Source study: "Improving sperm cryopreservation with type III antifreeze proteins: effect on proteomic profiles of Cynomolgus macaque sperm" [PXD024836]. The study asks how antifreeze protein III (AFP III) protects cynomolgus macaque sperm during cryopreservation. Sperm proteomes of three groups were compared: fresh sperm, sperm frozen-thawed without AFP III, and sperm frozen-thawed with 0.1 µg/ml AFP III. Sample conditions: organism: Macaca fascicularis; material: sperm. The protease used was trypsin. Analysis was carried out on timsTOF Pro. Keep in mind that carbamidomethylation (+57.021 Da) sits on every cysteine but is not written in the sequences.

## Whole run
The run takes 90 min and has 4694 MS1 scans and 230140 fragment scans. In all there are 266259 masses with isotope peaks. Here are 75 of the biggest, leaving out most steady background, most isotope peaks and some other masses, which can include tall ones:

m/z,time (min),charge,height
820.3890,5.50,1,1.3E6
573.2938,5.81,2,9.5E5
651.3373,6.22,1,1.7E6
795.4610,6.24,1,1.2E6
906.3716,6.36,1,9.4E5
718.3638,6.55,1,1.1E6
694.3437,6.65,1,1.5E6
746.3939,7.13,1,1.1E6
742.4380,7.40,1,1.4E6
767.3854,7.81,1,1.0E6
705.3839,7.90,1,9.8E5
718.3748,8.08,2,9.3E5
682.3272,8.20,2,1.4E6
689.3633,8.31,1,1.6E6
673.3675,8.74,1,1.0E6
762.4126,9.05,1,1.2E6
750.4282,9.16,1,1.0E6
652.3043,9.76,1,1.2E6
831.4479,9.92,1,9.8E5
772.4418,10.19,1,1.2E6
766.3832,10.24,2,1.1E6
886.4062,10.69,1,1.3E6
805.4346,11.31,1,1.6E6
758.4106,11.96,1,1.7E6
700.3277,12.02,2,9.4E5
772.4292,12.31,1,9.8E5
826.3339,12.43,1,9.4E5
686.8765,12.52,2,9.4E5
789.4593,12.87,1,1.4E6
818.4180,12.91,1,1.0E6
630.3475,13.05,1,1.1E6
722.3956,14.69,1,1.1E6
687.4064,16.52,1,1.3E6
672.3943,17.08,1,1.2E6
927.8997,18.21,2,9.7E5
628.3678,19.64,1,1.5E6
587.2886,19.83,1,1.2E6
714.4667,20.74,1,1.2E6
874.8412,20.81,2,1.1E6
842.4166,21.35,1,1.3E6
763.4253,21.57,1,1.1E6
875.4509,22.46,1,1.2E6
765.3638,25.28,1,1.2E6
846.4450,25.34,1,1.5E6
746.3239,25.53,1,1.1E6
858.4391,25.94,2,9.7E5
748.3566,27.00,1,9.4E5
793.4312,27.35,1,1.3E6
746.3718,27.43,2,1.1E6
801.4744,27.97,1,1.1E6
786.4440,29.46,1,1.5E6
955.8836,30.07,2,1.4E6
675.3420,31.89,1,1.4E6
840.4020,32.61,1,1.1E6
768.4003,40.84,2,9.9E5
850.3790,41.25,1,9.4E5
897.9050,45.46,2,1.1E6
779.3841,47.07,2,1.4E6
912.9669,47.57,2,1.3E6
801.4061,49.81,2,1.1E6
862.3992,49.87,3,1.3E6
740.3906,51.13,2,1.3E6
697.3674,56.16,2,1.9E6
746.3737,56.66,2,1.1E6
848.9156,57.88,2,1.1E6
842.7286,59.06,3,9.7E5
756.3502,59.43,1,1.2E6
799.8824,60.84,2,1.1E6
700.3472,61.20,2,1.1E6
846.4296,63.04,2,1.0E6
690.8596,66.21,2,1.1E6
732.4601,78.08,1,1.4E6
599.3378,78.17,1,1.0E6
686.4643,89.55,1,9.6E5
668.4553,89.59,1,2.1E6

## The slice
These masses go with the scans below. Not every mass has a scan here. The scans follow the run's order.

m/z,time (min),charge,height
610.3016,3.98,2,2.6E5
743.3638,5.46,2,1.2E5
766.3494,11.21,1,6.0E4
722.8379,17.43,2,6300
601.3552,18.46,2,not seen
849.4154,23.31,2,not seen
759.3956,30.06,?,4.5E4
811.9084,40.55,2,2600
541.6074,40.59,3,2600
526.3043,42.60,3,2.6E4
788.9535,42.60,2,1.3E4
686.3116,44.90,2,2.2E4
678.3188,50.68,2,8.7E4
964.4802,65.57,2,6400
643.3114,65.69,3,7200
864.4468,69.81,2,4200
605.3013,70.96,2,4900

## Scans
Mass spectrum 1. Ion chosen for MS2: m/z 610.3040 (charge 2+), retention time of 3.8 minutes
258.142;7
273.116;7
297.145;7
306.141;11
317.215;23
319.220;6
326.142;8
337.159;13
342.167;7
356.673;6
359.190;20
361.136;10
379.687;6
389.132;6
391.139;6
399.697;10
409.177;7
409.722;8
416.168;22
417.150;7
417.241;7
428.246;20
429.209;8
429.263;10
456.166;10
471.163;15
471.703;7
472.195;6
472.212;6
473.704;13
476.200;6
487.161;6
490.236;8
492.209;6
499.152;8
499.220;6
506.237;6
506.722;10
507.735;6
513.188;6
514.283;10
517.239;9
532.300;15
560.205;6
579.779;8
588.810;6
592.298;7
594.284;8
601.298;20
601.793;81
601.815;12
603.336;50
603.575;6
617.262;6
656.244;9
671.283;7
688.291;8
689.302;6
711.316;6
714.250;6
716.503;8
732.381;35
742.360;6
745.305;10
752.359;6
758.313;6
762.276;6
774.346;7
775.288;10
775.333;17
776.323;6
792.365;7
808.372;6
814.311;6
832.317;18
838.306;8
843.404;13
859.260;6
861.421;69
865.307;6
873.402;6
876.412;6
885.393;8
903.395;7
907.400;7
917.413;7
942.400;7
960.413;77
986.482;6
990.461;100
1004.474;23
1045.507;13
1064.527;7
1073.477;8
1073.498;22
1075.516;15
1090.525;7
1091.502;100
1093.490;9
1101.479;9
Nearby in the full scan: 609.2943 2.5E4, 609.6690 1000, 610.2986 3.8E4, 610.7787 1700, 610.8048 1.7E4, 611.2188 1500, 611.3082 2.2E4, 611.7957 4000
Peak labels:
258.142 → y5-NH3 2+
273.116 → internal SQG
317.215 → y3
359.190 → b3
428.246 → y4-NH3
471.703 → b9-H2O 2+
472.195 → b9-NH3 2+
532.300 → y5
601.298 → prec-H2O 2+
601.793 → prec-NH3 2+
603.336 → y6
617.262 → b5
671.283 → b6-NH3
732.381 → y7
758.313 → b7-NH3
775.333 → b7
843.404 → y8-H2O
861.421 → y8
885.393 → b8-H2O
903.395 → b8
942.400 → b9-H2O
960.413 → b9
990.461 → y9
1045.507 → a10
1073.498 → b10
1091.502 → y10
Putative peptide: KTEEEASQGIK
P(correct): 99%
Could also be: none in contention

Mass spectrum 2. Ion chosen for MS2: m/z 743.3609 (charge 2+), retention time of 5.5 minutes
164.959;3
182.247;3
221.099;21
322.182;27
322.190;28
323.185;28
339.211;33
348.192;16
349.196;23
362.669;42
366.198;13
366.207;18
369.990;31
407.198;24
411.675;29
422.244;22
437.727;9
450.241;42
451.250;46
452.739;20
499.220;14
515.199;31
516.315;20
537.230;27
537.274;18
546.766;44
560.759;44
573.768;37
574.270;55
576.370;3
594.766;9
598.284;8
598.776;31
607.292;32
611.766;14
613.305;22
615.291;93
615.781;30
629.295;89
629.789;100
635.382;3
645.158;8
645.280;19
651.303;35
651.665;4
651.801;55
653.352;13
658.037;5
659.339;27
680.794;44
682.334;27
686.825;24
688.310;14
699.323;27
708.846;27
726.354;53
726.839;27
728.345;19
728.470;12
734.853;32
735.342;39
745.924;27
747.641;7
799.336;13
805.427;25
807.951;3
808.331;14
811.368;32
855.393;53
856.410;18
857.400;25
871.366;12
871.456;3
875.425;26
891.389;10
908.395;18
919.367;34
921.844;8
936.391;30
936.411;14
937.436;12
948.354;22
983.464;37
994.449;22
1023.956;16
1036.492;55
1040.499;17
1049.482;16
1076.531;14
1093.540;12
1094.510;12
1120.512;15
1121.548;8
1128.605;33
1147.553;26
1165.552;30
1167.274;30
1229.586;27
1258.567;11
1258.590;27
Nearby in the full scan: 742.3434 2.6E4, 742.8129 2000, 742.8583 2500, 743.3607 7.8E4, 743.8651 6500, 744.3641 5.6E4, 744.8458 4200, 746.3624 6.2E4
Peak labels:
322.190 → b3
366.207 → y3
422.244 → a4
450.241 → b4
560.759 → b9 2+
574.270 → y9-NH3 2+
613.305 → b5
629.295 → b10 2+
651.303 → y10 2+
651.801 → y10 2+ isotope
699.323 → y11-NH3 2+
734.853 → prec-NH3 2+
855.393 → b7
856.410 → y7-NH3
983.464 → b8
1036.492 → y8
1120.512 → b9
Putative peptide: ALHQYNQQHHPL
P(correct): 95%
Could also be: none in contention

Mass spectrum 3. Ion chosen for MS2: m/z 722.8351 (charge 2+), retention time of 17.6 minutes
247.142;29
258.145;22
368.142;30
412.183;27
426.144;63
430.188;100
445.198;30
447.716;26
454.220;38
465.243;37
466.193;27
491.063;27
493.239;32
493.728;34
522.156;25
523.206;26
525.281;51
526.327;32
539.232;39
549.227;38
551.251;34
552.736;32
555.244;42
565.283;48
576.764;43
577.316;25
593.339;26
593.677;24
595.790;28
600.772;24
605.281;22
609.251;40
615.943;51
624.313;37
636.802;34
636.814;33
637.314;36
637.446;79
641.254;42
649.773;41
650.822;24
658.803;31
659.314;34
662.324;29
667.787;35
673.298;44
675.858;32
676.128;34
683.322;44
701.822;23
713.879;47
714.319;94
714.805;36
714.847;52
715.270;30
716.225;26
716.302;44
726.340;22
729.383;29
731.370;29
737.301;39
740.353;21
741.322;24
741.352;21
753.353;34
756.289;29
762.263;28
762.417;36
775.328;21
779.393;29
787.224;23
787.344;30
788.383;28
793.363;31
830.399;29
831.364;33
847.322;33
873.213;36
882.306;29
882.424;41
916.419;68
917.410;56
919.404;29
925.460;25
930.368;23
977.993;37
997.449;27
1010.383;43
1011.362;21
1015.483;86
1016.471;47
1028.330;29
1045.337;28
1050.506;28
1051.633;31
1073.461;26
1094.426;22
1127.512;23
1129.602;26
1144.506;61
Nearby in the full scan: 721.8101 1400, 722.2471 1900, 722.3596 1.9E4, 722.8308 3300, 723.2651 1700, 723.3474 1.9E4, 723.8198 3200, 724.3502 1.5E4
Peak labels:
412.183 → b4-H2O
430.188 → b4
493.239 → y4-NH3
624.313 → y5
636.814 → y10 2+
637.314 → y10 2+ isotope
714.319 → prec-NH3 2+
916.419 → y7
917.410 → b8-H2O
1015.483 → y8
1127.512 → y9-NH3
1144.506 → y9
Putative peptide: GDKEVEYNTSFR
P(correct): 55%
Could also be: something unlisted - 45%

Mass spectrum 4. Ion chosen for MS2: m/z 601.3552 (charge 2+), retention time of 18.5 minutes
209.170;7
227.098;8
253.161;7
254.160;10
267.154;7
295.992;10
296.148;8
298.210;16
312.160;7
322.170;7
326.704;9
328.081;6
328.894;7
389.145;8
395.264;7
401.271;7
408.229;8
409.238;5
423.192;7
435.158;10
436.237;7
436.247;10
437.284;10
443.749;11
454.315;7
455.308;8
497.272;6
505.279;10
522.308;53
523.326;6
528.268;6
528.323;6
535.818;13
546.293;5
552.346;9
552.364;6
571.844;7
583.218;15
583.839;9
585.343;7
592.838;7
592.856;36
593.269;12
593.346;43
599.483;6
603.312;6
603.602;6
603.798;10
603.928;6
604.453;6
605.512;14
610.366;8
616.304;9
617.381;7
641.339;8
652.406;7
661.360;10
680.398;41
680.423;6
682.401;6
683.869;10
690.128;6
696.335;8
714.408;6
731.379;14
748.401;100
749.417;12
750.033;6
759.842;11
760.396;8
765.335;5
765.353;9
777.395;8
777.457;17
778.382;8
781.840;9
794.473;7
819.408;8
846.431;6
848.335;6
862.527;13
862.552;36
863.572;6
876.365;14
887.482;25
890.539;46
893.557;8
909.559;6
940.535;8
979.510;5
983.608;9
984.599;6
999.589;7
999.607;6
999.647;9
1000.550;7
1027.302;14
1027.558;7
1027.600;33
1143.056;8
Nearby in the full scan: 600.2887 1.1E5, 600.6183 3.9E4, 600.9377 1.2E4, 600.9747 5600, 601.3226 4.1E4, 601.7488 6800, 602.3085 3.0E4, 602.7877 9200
Peak labels:
298.210 → b3
408.229 → y3-NH3
437.284 → b4-NH3
443.749 → y7-H2O 2+
454.315 → b4
505.279 → y4-NH3
522.308 → y4
592.856 → prec-NH3 2+
652.406 → a6
680.398 → b6
731.379 → y6-NH3
748.401 → y6
777.457 → b7
887.482 → y7-NH3
890.539 → b8
999.589 → y8-H2O
999.607 → a9
1000.550 → y8-NH3
1027.600 → b9
Putative peptide: ALLRPEPLHR
P(correct): 99%
Could also be: none in contention

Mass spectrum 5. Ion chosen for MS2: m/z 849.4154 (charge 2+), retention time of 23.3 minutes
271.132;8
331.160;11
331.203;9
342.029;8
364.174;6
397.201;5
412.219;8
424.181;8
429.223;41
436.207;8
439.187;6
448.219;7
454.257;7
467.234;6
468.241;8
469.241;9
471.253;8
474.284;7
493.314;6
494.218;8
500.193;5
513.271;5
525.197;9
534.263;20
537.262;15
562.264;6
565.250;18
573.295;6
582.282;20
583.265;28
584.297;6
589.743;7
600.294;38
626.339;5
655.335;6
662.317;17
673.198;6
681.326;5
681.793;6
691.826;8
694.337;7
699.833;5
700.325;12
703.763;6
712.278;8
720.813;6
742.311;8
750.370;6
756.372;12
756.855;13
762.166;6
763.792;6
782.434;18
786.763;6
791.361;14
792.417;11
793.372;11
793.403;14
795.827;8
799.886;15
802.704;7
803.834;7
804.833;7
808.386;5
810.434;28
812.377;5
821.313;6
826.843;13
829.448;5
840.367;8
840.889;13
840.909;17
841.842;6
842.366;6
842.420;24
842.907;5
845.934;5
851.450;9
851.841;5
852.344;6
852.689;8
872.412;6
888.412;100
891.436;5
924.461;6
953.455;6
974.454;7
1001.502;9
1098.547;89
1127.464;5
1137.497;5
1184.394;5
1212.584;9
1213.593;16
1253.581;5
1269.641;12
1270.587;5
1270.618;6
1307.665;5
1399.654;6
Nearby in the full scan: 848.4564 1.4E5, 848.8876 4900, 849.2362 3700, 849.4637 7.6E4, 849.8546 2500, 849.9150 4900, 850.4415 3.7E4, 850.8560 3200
Peak labels:
429.223 → y3-H2O
468.241 → b5-H2O
534.263 → y4
582.282 → b6-H2O
583.265 → b6-NH3
600.294 → b6
662.317 → y5
699.833 → y12 2+
742.311 → internal PEQSYH
756.372 → y13 2+
782.434 → a8
791.361 → y6
792.417 → b8-H2O
793.403 → b8-NH3
799.886 → y14 2+
810.434 → b8
840.909 → prec-NH3 2+
888.412 → y7
1001.502 → y8
1098.547 → y9
1212.584 → y10
Putative peptide: VSLEGNPLPEQSYHK
P(correct): 99%
Could also be: none in contention

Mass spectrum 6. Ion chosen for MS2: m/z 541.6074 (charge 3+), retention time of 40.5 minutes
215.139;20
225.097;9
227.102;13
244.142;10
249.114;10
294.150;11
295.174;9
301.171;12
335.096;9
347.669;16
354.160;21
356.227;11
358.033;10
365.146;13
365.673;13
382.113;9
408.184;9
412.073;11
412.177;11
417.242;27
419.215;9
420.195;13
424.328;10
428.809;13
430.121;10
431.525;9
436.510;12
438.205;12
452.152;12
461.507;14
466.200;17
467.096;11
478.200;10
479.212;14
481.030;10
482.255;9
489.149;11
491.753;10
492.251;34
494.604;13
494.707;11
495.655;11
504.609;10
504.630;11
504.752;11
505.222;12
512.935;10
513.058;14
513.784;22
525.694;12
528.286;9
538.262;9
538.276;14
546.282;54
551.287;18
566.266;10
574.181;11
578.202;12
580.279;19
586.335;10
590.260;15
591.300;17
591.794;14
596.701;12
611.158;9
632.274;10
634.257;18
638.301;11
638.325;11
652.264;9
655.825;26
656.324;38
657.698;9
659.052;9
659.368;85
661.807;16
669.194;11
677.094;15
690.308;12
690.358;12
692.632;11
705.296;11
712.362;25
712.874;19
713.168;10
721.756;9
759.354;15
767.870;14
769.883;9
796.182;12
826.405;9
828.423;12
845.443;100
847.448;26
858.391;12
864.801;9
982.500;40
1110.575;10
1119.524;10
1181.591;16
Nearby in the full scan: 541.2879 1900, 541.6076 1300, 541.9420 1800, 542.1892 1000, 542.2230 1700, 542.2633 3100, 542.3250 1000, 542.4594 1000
Peak labels:
295.174 → b3-H2O
417.242 → y3
466.200 → internal EAQH
491.753 → y7 2+
546.282 → y4
566.266 → internal HWLE
591.300 → y9 2+
655.825 → y10 2+
656.324 → y10 2+ isotope
659.368 → y5
712.362 → y11 2+
767.870 → y12-NH3 2+
828.423 → y6-NH3
845.443 → y6
982.500 → y7
1181.591 → y9
Putative peptide: AQLEAQHWLELER
P(correct): 99%
Could also be: none in contention

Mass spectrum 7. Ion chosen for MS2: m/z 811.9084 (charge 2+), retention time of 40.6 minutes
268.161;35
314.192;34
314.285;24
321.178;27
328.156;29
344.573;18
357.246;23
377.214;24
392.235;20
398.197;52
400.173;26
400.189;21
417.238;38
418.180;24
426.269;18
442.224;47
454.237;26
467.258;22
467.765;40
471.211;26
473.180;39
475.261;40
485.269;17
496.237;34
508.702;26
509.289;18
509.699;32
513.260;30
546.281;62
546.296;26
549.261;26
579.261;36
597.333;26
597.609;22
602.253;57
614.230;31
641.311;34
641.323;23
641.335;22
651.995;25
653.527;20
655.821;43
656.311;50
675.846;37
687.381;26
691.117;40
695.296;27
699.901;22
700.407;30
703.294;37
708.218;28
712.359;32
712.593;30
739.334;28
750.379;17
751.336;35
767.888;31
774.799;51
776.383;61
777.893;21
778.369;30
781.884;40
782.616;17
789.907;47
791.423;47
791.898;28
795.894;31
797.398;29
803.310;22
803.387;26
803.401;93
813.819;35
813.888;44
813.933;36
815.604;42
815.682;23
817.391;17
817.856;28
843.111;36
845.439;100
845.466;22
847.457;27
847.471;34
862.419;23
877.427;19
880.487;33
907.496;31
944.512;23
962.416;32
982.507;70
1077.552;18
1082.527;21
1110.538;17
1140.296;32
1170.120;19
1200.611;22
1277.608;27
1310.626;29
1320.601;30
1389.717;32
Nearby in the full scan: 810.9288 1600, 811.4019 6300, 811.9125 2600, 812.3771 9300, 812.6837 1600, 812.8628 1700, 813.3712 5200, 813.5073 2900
The same neutral mass as scan 6, at another charge and at about the same time. Recurring here: that scan's y3, y4, y6, y7, y10 2+ and y11 2+.
Peak labels:
417.238 → y3
442.224 → b4
485.269 → a5
496.237 → b5-NH3
513.260 → b5
546.281 → y4
641.323 → b6
655.821 → y10 2+
712.359 → y11 2+
750.379 → a7
767.888 → y12-NH3 2+
776.383 → y12 2+
778.369 → b7
803.401 → prec-NH3 2+
845.439 → y6
982.507 → y7
1077.552 → b9
1110.538 → y8
1310.626 → y10
Putative peptide: AQLEAQHWLELER
P(correct): 99%
Could also be: none in contention

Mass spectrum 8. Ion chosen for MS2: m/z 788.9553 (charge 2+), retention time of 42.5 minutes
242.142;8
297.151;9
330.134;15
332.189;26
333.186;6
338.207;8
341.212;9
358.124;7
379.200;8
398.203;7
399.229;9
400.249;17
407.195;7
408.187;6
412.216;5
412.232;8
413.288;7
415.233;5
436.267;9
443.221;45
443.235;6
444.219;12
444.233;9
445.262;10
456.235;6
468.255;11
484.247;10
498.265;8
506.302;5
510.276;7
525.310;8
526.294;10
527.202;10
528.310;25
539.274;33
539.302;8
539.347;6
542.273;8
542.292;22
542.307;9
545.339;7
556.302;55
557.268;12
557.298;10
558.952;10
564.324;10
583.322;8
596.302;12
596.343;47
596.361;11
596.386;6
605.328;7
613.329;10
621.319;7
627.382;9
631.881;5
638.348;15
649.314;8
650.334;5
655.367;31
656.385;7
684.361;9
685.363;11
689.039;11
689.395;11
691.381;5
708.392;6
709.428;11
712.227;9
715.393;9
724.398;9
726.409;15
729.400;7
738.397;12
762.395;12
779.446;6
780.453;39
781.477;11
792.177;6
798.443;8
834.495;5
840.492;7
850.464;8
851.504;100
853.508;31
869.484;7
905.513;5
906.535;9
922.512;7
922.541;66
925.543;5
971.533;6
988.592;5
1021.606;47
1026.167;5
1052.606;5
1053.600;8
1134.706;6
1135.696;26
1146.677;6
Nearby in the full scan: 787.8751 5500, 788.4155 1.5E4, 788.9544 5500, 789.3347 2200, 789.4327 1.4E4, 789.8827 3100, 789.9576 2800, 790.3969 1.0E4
Peak labels:
297.151 → b3-H2O
412.232 → y3
443.221 → b4
525.310 → y4
528.310 → a5
539.274 → b5-NH3
556.302 → b5
596.343 → y5
627.382 → a6
631.881 → y12 2+
638.348 → b6-NH3
655.367 → b6
708.392 → b7-H2O
709.428 → y6
726.409 → b7
779.446 → b8-H2O
780.453 → prec-NH3 2+
850.464 → b9-H2O
851.504 → y8
905.513 → y9-NH3
922.541 → y9
1021.606 → y10
1052.606 → b11
1134.706 → y11
Putative peptide: ISNQLVAAALALHQK
P(correct): 99%
Could also be: none in contention

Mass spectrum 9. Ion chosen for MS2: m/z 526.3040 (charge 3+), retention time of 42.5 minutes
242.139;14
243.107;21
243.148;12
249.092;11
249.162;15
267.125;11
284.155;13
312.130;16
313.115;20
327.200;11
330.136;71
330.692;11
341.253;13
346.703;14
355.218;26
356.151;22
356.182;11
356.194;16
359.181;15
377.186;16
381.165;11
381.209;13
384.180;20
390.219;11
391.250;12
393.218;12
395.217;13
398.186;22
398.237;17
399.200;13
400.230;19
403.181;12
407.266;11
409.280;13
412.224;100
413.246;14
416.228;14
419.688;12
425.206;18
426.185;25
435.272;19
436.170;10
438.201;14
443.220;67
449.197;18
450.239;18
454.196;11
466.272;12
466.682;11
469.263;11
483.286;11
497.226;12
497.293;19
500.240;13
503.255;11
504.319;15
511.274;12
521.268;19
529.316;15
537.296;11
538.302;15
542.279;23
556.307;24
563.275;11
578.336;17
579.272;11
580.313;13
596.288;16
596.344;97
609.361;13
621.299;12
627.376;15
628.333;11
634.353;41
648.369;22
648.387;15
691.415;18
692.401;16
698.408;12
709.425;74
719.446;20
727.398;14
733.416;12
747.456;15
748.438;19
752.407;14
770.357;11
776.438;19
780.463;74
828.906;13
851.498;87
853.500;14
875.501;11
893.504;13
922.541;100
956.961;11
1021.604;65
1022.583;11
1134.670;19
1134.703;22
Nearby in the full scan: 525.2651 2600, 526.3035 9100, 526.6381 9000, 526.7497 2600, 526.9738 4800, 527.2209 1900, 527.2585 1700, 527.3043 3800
Same neutral mass as scan 8, in a different charge state and at about the same time. Shared peaks include scan 8's b5, y3, y5, y6, y8, y9, y10 and y11.
Peak labels:
327.200 → internal AAAL
330.136 → internal SNQ
346.703 → y6-NH3 2+
355.218 → y6 2+
412.224 → y3
425.206 → b4-H2O
443.220 → b4
450.239 → internal ALHQ
538.302 → b5-H2O
556.307 → b5
596.344 → y5
692.401 → y6-NH3
709.425 → y6
780.463 → y7
851.498 → y8
922.541 → y9
1021.604 → y10
1134.703 → y11
Putative peptide: ISNQLVAAALALHQK
P(correct): 99%
Could also be: none in contention

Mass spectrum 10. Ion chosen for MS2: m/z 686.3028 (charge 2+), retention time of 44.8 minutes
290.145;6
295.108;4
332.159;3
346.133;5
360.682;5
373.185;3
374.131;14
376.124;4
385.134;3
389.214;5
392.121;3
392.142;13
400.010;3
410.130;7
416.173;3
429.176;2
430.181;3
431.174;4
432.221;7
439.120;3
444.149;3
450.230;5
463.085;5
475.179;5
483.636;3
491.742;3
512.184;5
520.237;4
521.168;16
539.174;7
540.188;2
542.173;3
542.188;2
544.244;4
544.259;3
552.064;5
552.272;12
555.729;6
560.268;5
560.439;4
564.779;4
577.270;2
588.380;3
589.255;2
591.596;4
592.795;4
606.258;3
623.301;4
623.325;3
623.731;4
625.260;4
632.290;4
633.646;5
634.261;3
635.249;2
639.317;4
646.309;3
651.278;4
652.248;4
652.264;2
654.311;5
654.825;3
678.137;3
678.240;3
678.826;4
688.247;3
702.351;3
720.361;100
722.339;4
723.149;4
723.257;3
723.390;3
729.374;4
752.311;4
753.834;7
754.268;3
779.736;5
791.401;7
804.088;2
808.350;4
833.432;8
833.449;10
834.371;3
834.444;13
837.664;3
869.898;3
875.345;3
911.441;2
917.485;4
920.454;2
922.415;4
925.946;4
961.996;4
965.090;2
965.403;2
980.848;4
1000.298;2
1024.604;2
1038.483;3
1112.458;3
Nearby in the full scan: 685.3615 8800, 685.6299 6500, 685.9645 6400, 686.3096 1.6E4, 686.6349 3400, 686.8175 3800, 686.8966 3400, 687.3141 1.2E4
Peak labels:
290.145 → y2
332.159 → internal PAY
360.682 → y6 2+
374.131 → b3-H2O
389.214 → y3
392.142 → b3
475.179 → b4-CH4SO
521.168 → b4-H2O
539.174 → b4
552.272 → y4
623.325 → y5
634.261 → b5-H2O
652.264 → b5
654.311 → prec-CH4SO 2+
702.351 → y6-H2O
720.361 → y6
833.449 → y7
965.403 → b8-H2O
Putative peptide: EDFM(+15.99)LPAYVDR
P(correct): 90%
Could also be: none in contention

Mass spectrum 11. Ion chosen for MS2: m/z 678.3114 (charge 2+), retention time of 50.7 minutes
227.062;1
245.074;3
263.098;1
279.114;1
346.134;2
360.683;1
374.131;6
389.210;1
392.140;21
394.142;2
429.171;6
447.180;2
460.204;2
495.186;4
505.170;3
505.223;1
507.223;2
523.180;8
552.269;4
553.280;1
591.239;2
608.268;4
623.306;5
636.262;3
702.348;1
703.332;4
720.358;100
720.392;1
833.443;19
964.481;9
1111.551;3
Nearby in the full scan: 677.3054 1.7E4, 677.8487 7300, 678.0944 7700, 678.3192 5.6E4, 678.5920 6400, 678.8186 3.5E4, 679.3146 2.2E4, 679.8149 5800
Relative to scan 10, this peptide measures about 15.98 Da lighter. Shared peaks include scan 10's b3, y3, y4, y6, y6 2+ and y7. Moved by the same mass: scan 10's b4 to 523.180.
Peak labels:
227.062 → b2-H2O
245.074 → b2
263.098 → internal DF
279.114 → internal FM
360.683 → y6 2+
374.131 → b3-H2O
389.210 → y3
392.140 → b3
495.186 → a4
505.170 → b4-H2O
507.223 → internal DFML
523.180 → b4
552.269 → y4
608.268 → a5
623.306 → y5
636.262 → b5
702.348 → y6-H2O
703.332 → y6-NH3
720.358 → y6
833.443 → y7
964.481 → y8
1111.551 → y9
Putative peptide: EDFMLPAYVDR
P(correct): 99%
Could also be: none in contention

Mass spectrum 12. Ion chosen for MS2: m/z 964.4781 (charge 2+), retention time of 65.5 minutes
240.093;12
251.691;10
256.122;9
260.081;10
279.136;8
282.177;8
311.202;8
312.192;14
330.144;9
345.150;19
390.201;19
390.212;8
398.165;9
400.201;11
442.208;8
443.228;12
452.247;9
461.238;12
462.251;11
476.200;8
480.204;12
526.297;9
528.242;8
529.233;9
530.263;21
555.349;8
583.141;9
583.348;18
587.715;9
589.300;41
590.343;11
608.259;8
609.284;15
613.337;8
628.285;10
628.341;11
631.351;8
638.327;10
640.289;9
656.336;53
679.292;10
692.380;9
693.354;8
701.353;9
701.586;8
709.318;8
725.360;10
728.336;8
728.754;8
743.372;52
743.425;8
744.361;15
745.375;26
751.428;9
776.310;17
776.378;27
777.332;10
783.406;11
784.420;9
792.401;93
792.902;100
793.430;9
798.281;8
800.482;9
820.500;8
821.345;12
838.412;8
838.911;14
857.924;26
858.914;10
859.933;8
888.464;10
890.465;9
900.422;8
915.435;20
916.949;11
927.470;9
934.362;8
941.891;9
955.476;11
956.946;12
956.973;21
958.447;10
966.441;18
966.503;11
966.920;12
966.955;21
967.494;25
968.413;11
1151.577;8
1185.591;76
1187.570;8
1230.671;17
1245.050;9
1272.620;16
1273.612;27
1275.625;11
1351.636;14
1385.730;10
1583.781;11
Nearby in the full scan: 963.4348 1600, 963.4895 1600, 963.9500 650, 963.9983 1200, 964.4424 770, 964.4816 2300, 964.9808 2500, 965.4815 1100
Peak labels:
330.144 → internal MPT
345.150 → b3
390.201 → y3
442.208 → b4
443.228 → y4-H2O
461.238 → y4
589.300 → y5
628.341 → a6
638.327 → b6-H2O
656.336 → b6
693.354 → y12 2+
725.360 → b7-H2O
743.372 → b7
783.406 → y14-H2O 2+
792.401 → y14 2+
792.902 → y14 2+ isotope
857.924 → y15 2+
888.464 → y7
955.476 → prec-H2O 2+
1185.591 → y10
1272.620 → y11
1583.781 → y14
Putative peptide: VNMPTLSPAELWQATNR
P(correct): 99%
Could also be: none in contention

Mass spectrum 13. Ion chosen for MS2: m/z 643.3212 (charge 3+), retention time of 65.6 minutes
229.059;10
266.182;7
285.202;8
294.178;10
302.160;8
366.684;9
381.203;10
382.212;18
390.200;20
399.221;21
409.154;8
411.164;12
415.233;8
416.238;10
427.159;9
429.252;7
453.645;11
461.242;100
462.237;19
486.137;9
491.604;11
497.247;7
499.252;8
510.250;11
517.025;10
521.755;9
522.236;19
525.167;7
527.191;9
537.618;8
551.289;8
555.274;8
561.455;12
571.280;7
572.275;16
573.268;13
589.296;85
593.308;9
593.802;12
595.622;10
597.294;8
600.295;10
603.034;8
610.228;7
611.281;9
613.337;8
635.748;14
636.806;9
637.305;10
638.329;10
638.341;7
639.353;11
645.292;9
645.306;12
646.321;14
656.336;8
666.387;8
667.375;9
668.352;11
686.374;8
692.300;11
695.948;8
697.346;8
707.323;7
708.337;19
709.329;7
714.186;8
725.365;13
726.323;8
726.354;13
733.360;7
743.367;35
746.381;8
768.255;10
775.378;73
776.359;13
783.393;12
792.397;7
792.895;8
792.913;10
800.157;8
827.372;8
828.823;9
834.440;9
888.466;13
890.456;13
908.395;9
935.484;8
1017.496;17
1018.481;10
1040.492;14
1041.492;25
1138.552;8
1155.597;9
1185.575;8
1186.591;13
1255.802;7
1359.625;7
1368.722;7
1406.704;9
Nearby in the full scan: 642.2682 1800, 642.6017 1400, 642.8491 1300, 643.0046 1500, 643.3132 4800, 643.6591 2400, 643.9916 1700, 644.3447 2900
The same neutral mass as scan 12, at another charge and at about the same time. Recurring here: scan 12's b6, b7, y3, y4, y5, y7, y10 and y14 2+.
Peak labels:
390.200 → y3
399.221 → internal PTLS
461.242 → y4
571.280 → y5-H2O
572.275 → y5-NH3
589.296 → y5
593.308 → y10 2+
597.294 → internal PAELW
636.806 → y11 2+
637.305 → prec-H2O 3+
638.329 → b6-H2O
656.336 → b6
725.365 → b7-H2O
726.354 → b7-NH3
743.367 → b7
775.378 → y6
783.393 → y14-H2O 2+
792.397 → y14 2+
792.895 → y14 2+ isotope
888.466 → y7
1017.496 → y8
1040.492 → b10
1185.575 → y10
Putative peptide: VNMPTLSPAELWQATNR
P(correct): 99%
Could also be: none in contention

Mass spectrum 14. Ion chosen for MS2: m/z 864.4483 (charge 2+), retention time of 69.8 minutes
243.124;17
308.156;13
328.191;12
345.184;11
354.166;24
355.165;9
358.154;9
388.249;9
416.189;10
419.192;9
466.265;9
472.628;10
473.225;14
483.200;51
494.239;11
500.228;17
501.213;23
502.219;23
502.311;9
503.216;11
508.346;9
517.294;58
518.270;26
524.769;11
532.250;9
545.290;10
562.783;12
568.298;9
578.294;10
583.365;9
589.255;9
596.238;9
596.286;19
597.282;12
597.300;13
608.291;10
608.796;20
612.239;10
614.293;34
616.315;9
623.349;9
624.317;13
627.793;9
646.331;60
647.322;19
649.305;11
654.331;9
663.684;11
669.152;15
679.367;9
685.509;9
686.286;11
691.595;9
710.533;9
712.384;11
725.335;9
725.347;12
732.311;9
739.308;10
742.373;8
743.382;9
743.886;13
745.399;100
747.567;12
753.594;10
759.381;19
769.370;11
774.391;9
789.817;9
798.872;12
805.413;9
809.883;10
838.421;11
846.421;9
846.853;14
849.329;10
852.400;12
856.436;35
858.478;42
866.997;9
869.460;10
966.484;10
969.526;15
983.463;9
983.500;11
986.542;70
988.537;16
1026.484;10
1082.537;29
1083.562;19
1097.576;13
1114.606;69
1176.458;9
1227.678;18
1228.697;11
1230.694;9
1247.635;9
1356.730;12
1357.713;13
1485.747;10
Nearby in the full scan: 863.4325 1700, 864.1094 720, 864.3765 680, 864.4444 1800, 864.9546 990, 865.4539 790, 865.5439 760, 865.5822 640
Peak labels:
354.166 → b3-H2O
358.154 → internal VEE
388.249 → y3
483.200 → b4-H2O
500.228 → internal EELQ
501.213 → b4
517.294 → y4
596.286 → b5-H2O
614.293 → b5
646.331 → y5
725.335 → b6-NH3
743.382 → y12 2+
743.886 → y12 2+ isotope
745.399 → y6
852.400 → b7-H2O
858.478 → y7
966.484 → b8-NH3
969.526 → y8-NH3
983.500 → b8
986.542 → y8
1082.537 → b9
1097.576 → y9-NH3
1114.606 → y9
1227.678 → y10
1356.730 → y11
1485.747 → y12
Putative peptide: ELEELQQLVEEQLK
P(correct): 99%
Could also be: none in contention

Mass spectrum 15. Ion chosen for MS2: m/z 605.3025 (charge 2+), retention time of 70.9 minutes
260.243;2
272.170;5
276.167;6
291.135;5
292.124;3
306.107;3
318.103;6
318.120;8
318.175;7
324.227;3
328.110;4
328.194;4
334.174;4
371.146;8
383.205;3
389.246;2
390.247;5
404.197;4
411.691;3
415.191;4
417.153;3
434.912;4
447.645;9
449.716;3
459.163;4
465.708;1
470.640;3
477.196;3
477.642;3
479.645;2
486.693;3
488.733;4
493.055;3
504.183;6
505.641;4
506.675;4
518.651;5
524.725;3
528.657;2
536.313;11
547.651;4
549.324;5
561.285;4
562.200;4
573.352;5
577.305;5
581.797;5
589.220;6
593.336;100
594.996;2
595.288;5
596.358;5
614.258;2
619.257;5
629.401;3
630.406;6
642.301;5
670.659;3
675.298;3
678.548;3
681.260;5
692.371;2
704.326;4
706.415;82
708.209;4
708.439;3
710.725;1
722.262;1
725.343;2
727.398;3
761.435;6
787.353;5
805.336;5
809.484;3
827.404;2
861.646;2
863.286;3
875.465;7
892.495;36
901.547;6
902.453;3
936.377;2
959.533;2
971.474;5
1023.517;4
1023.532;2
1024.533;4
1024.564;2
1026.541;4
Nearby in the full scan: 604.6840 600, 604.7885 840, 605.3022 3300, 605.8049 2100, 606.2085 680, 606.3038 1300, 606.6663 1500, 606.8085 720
Peak labels:
276.167 → y2
318.103 → b3
318.175 → internal IGF
389.246 → y3
504.183 → b4
536.313 → y4
593.336 → y5
706.415 → y6
875.465 → y7-NH3
892.495 → y7
1023.532 → y8
Putative peptide: DAMWIGFLTR
P(correct): 99%
Could also be: none in contention

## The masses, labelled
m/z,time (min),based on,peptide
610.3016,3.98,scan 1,KTEEEASQGIK
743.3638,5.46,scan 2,ALHQYNQQHHPL
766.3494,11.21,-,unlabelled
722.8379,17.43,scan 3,GDKEVEYNTSFR (uncertain)
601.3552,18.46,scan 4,ALLRPEPLHR
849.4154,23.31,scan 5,VSLEGNPLPEQSYHK
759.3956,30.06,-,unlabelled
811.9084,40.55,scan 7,AQLEAQHWLELER
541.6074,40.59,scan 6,AQLEAQHWLELER
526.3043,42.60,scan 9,ISNQLVAAALALHQK
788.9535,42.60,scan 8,ISNQLVAAALALHQK
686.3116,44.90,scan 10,EDFM(+15.99)LPAYVDR
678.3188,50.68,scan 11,EDFMLPAYVDR
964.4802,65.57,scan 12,VNMPTLSPAELWQATNR
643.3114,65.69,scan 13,VNMPTLSPAELWQATNR
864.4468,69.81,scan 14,ELEELQQLVEEQLK
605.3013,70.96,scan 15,DAMWIGFLTR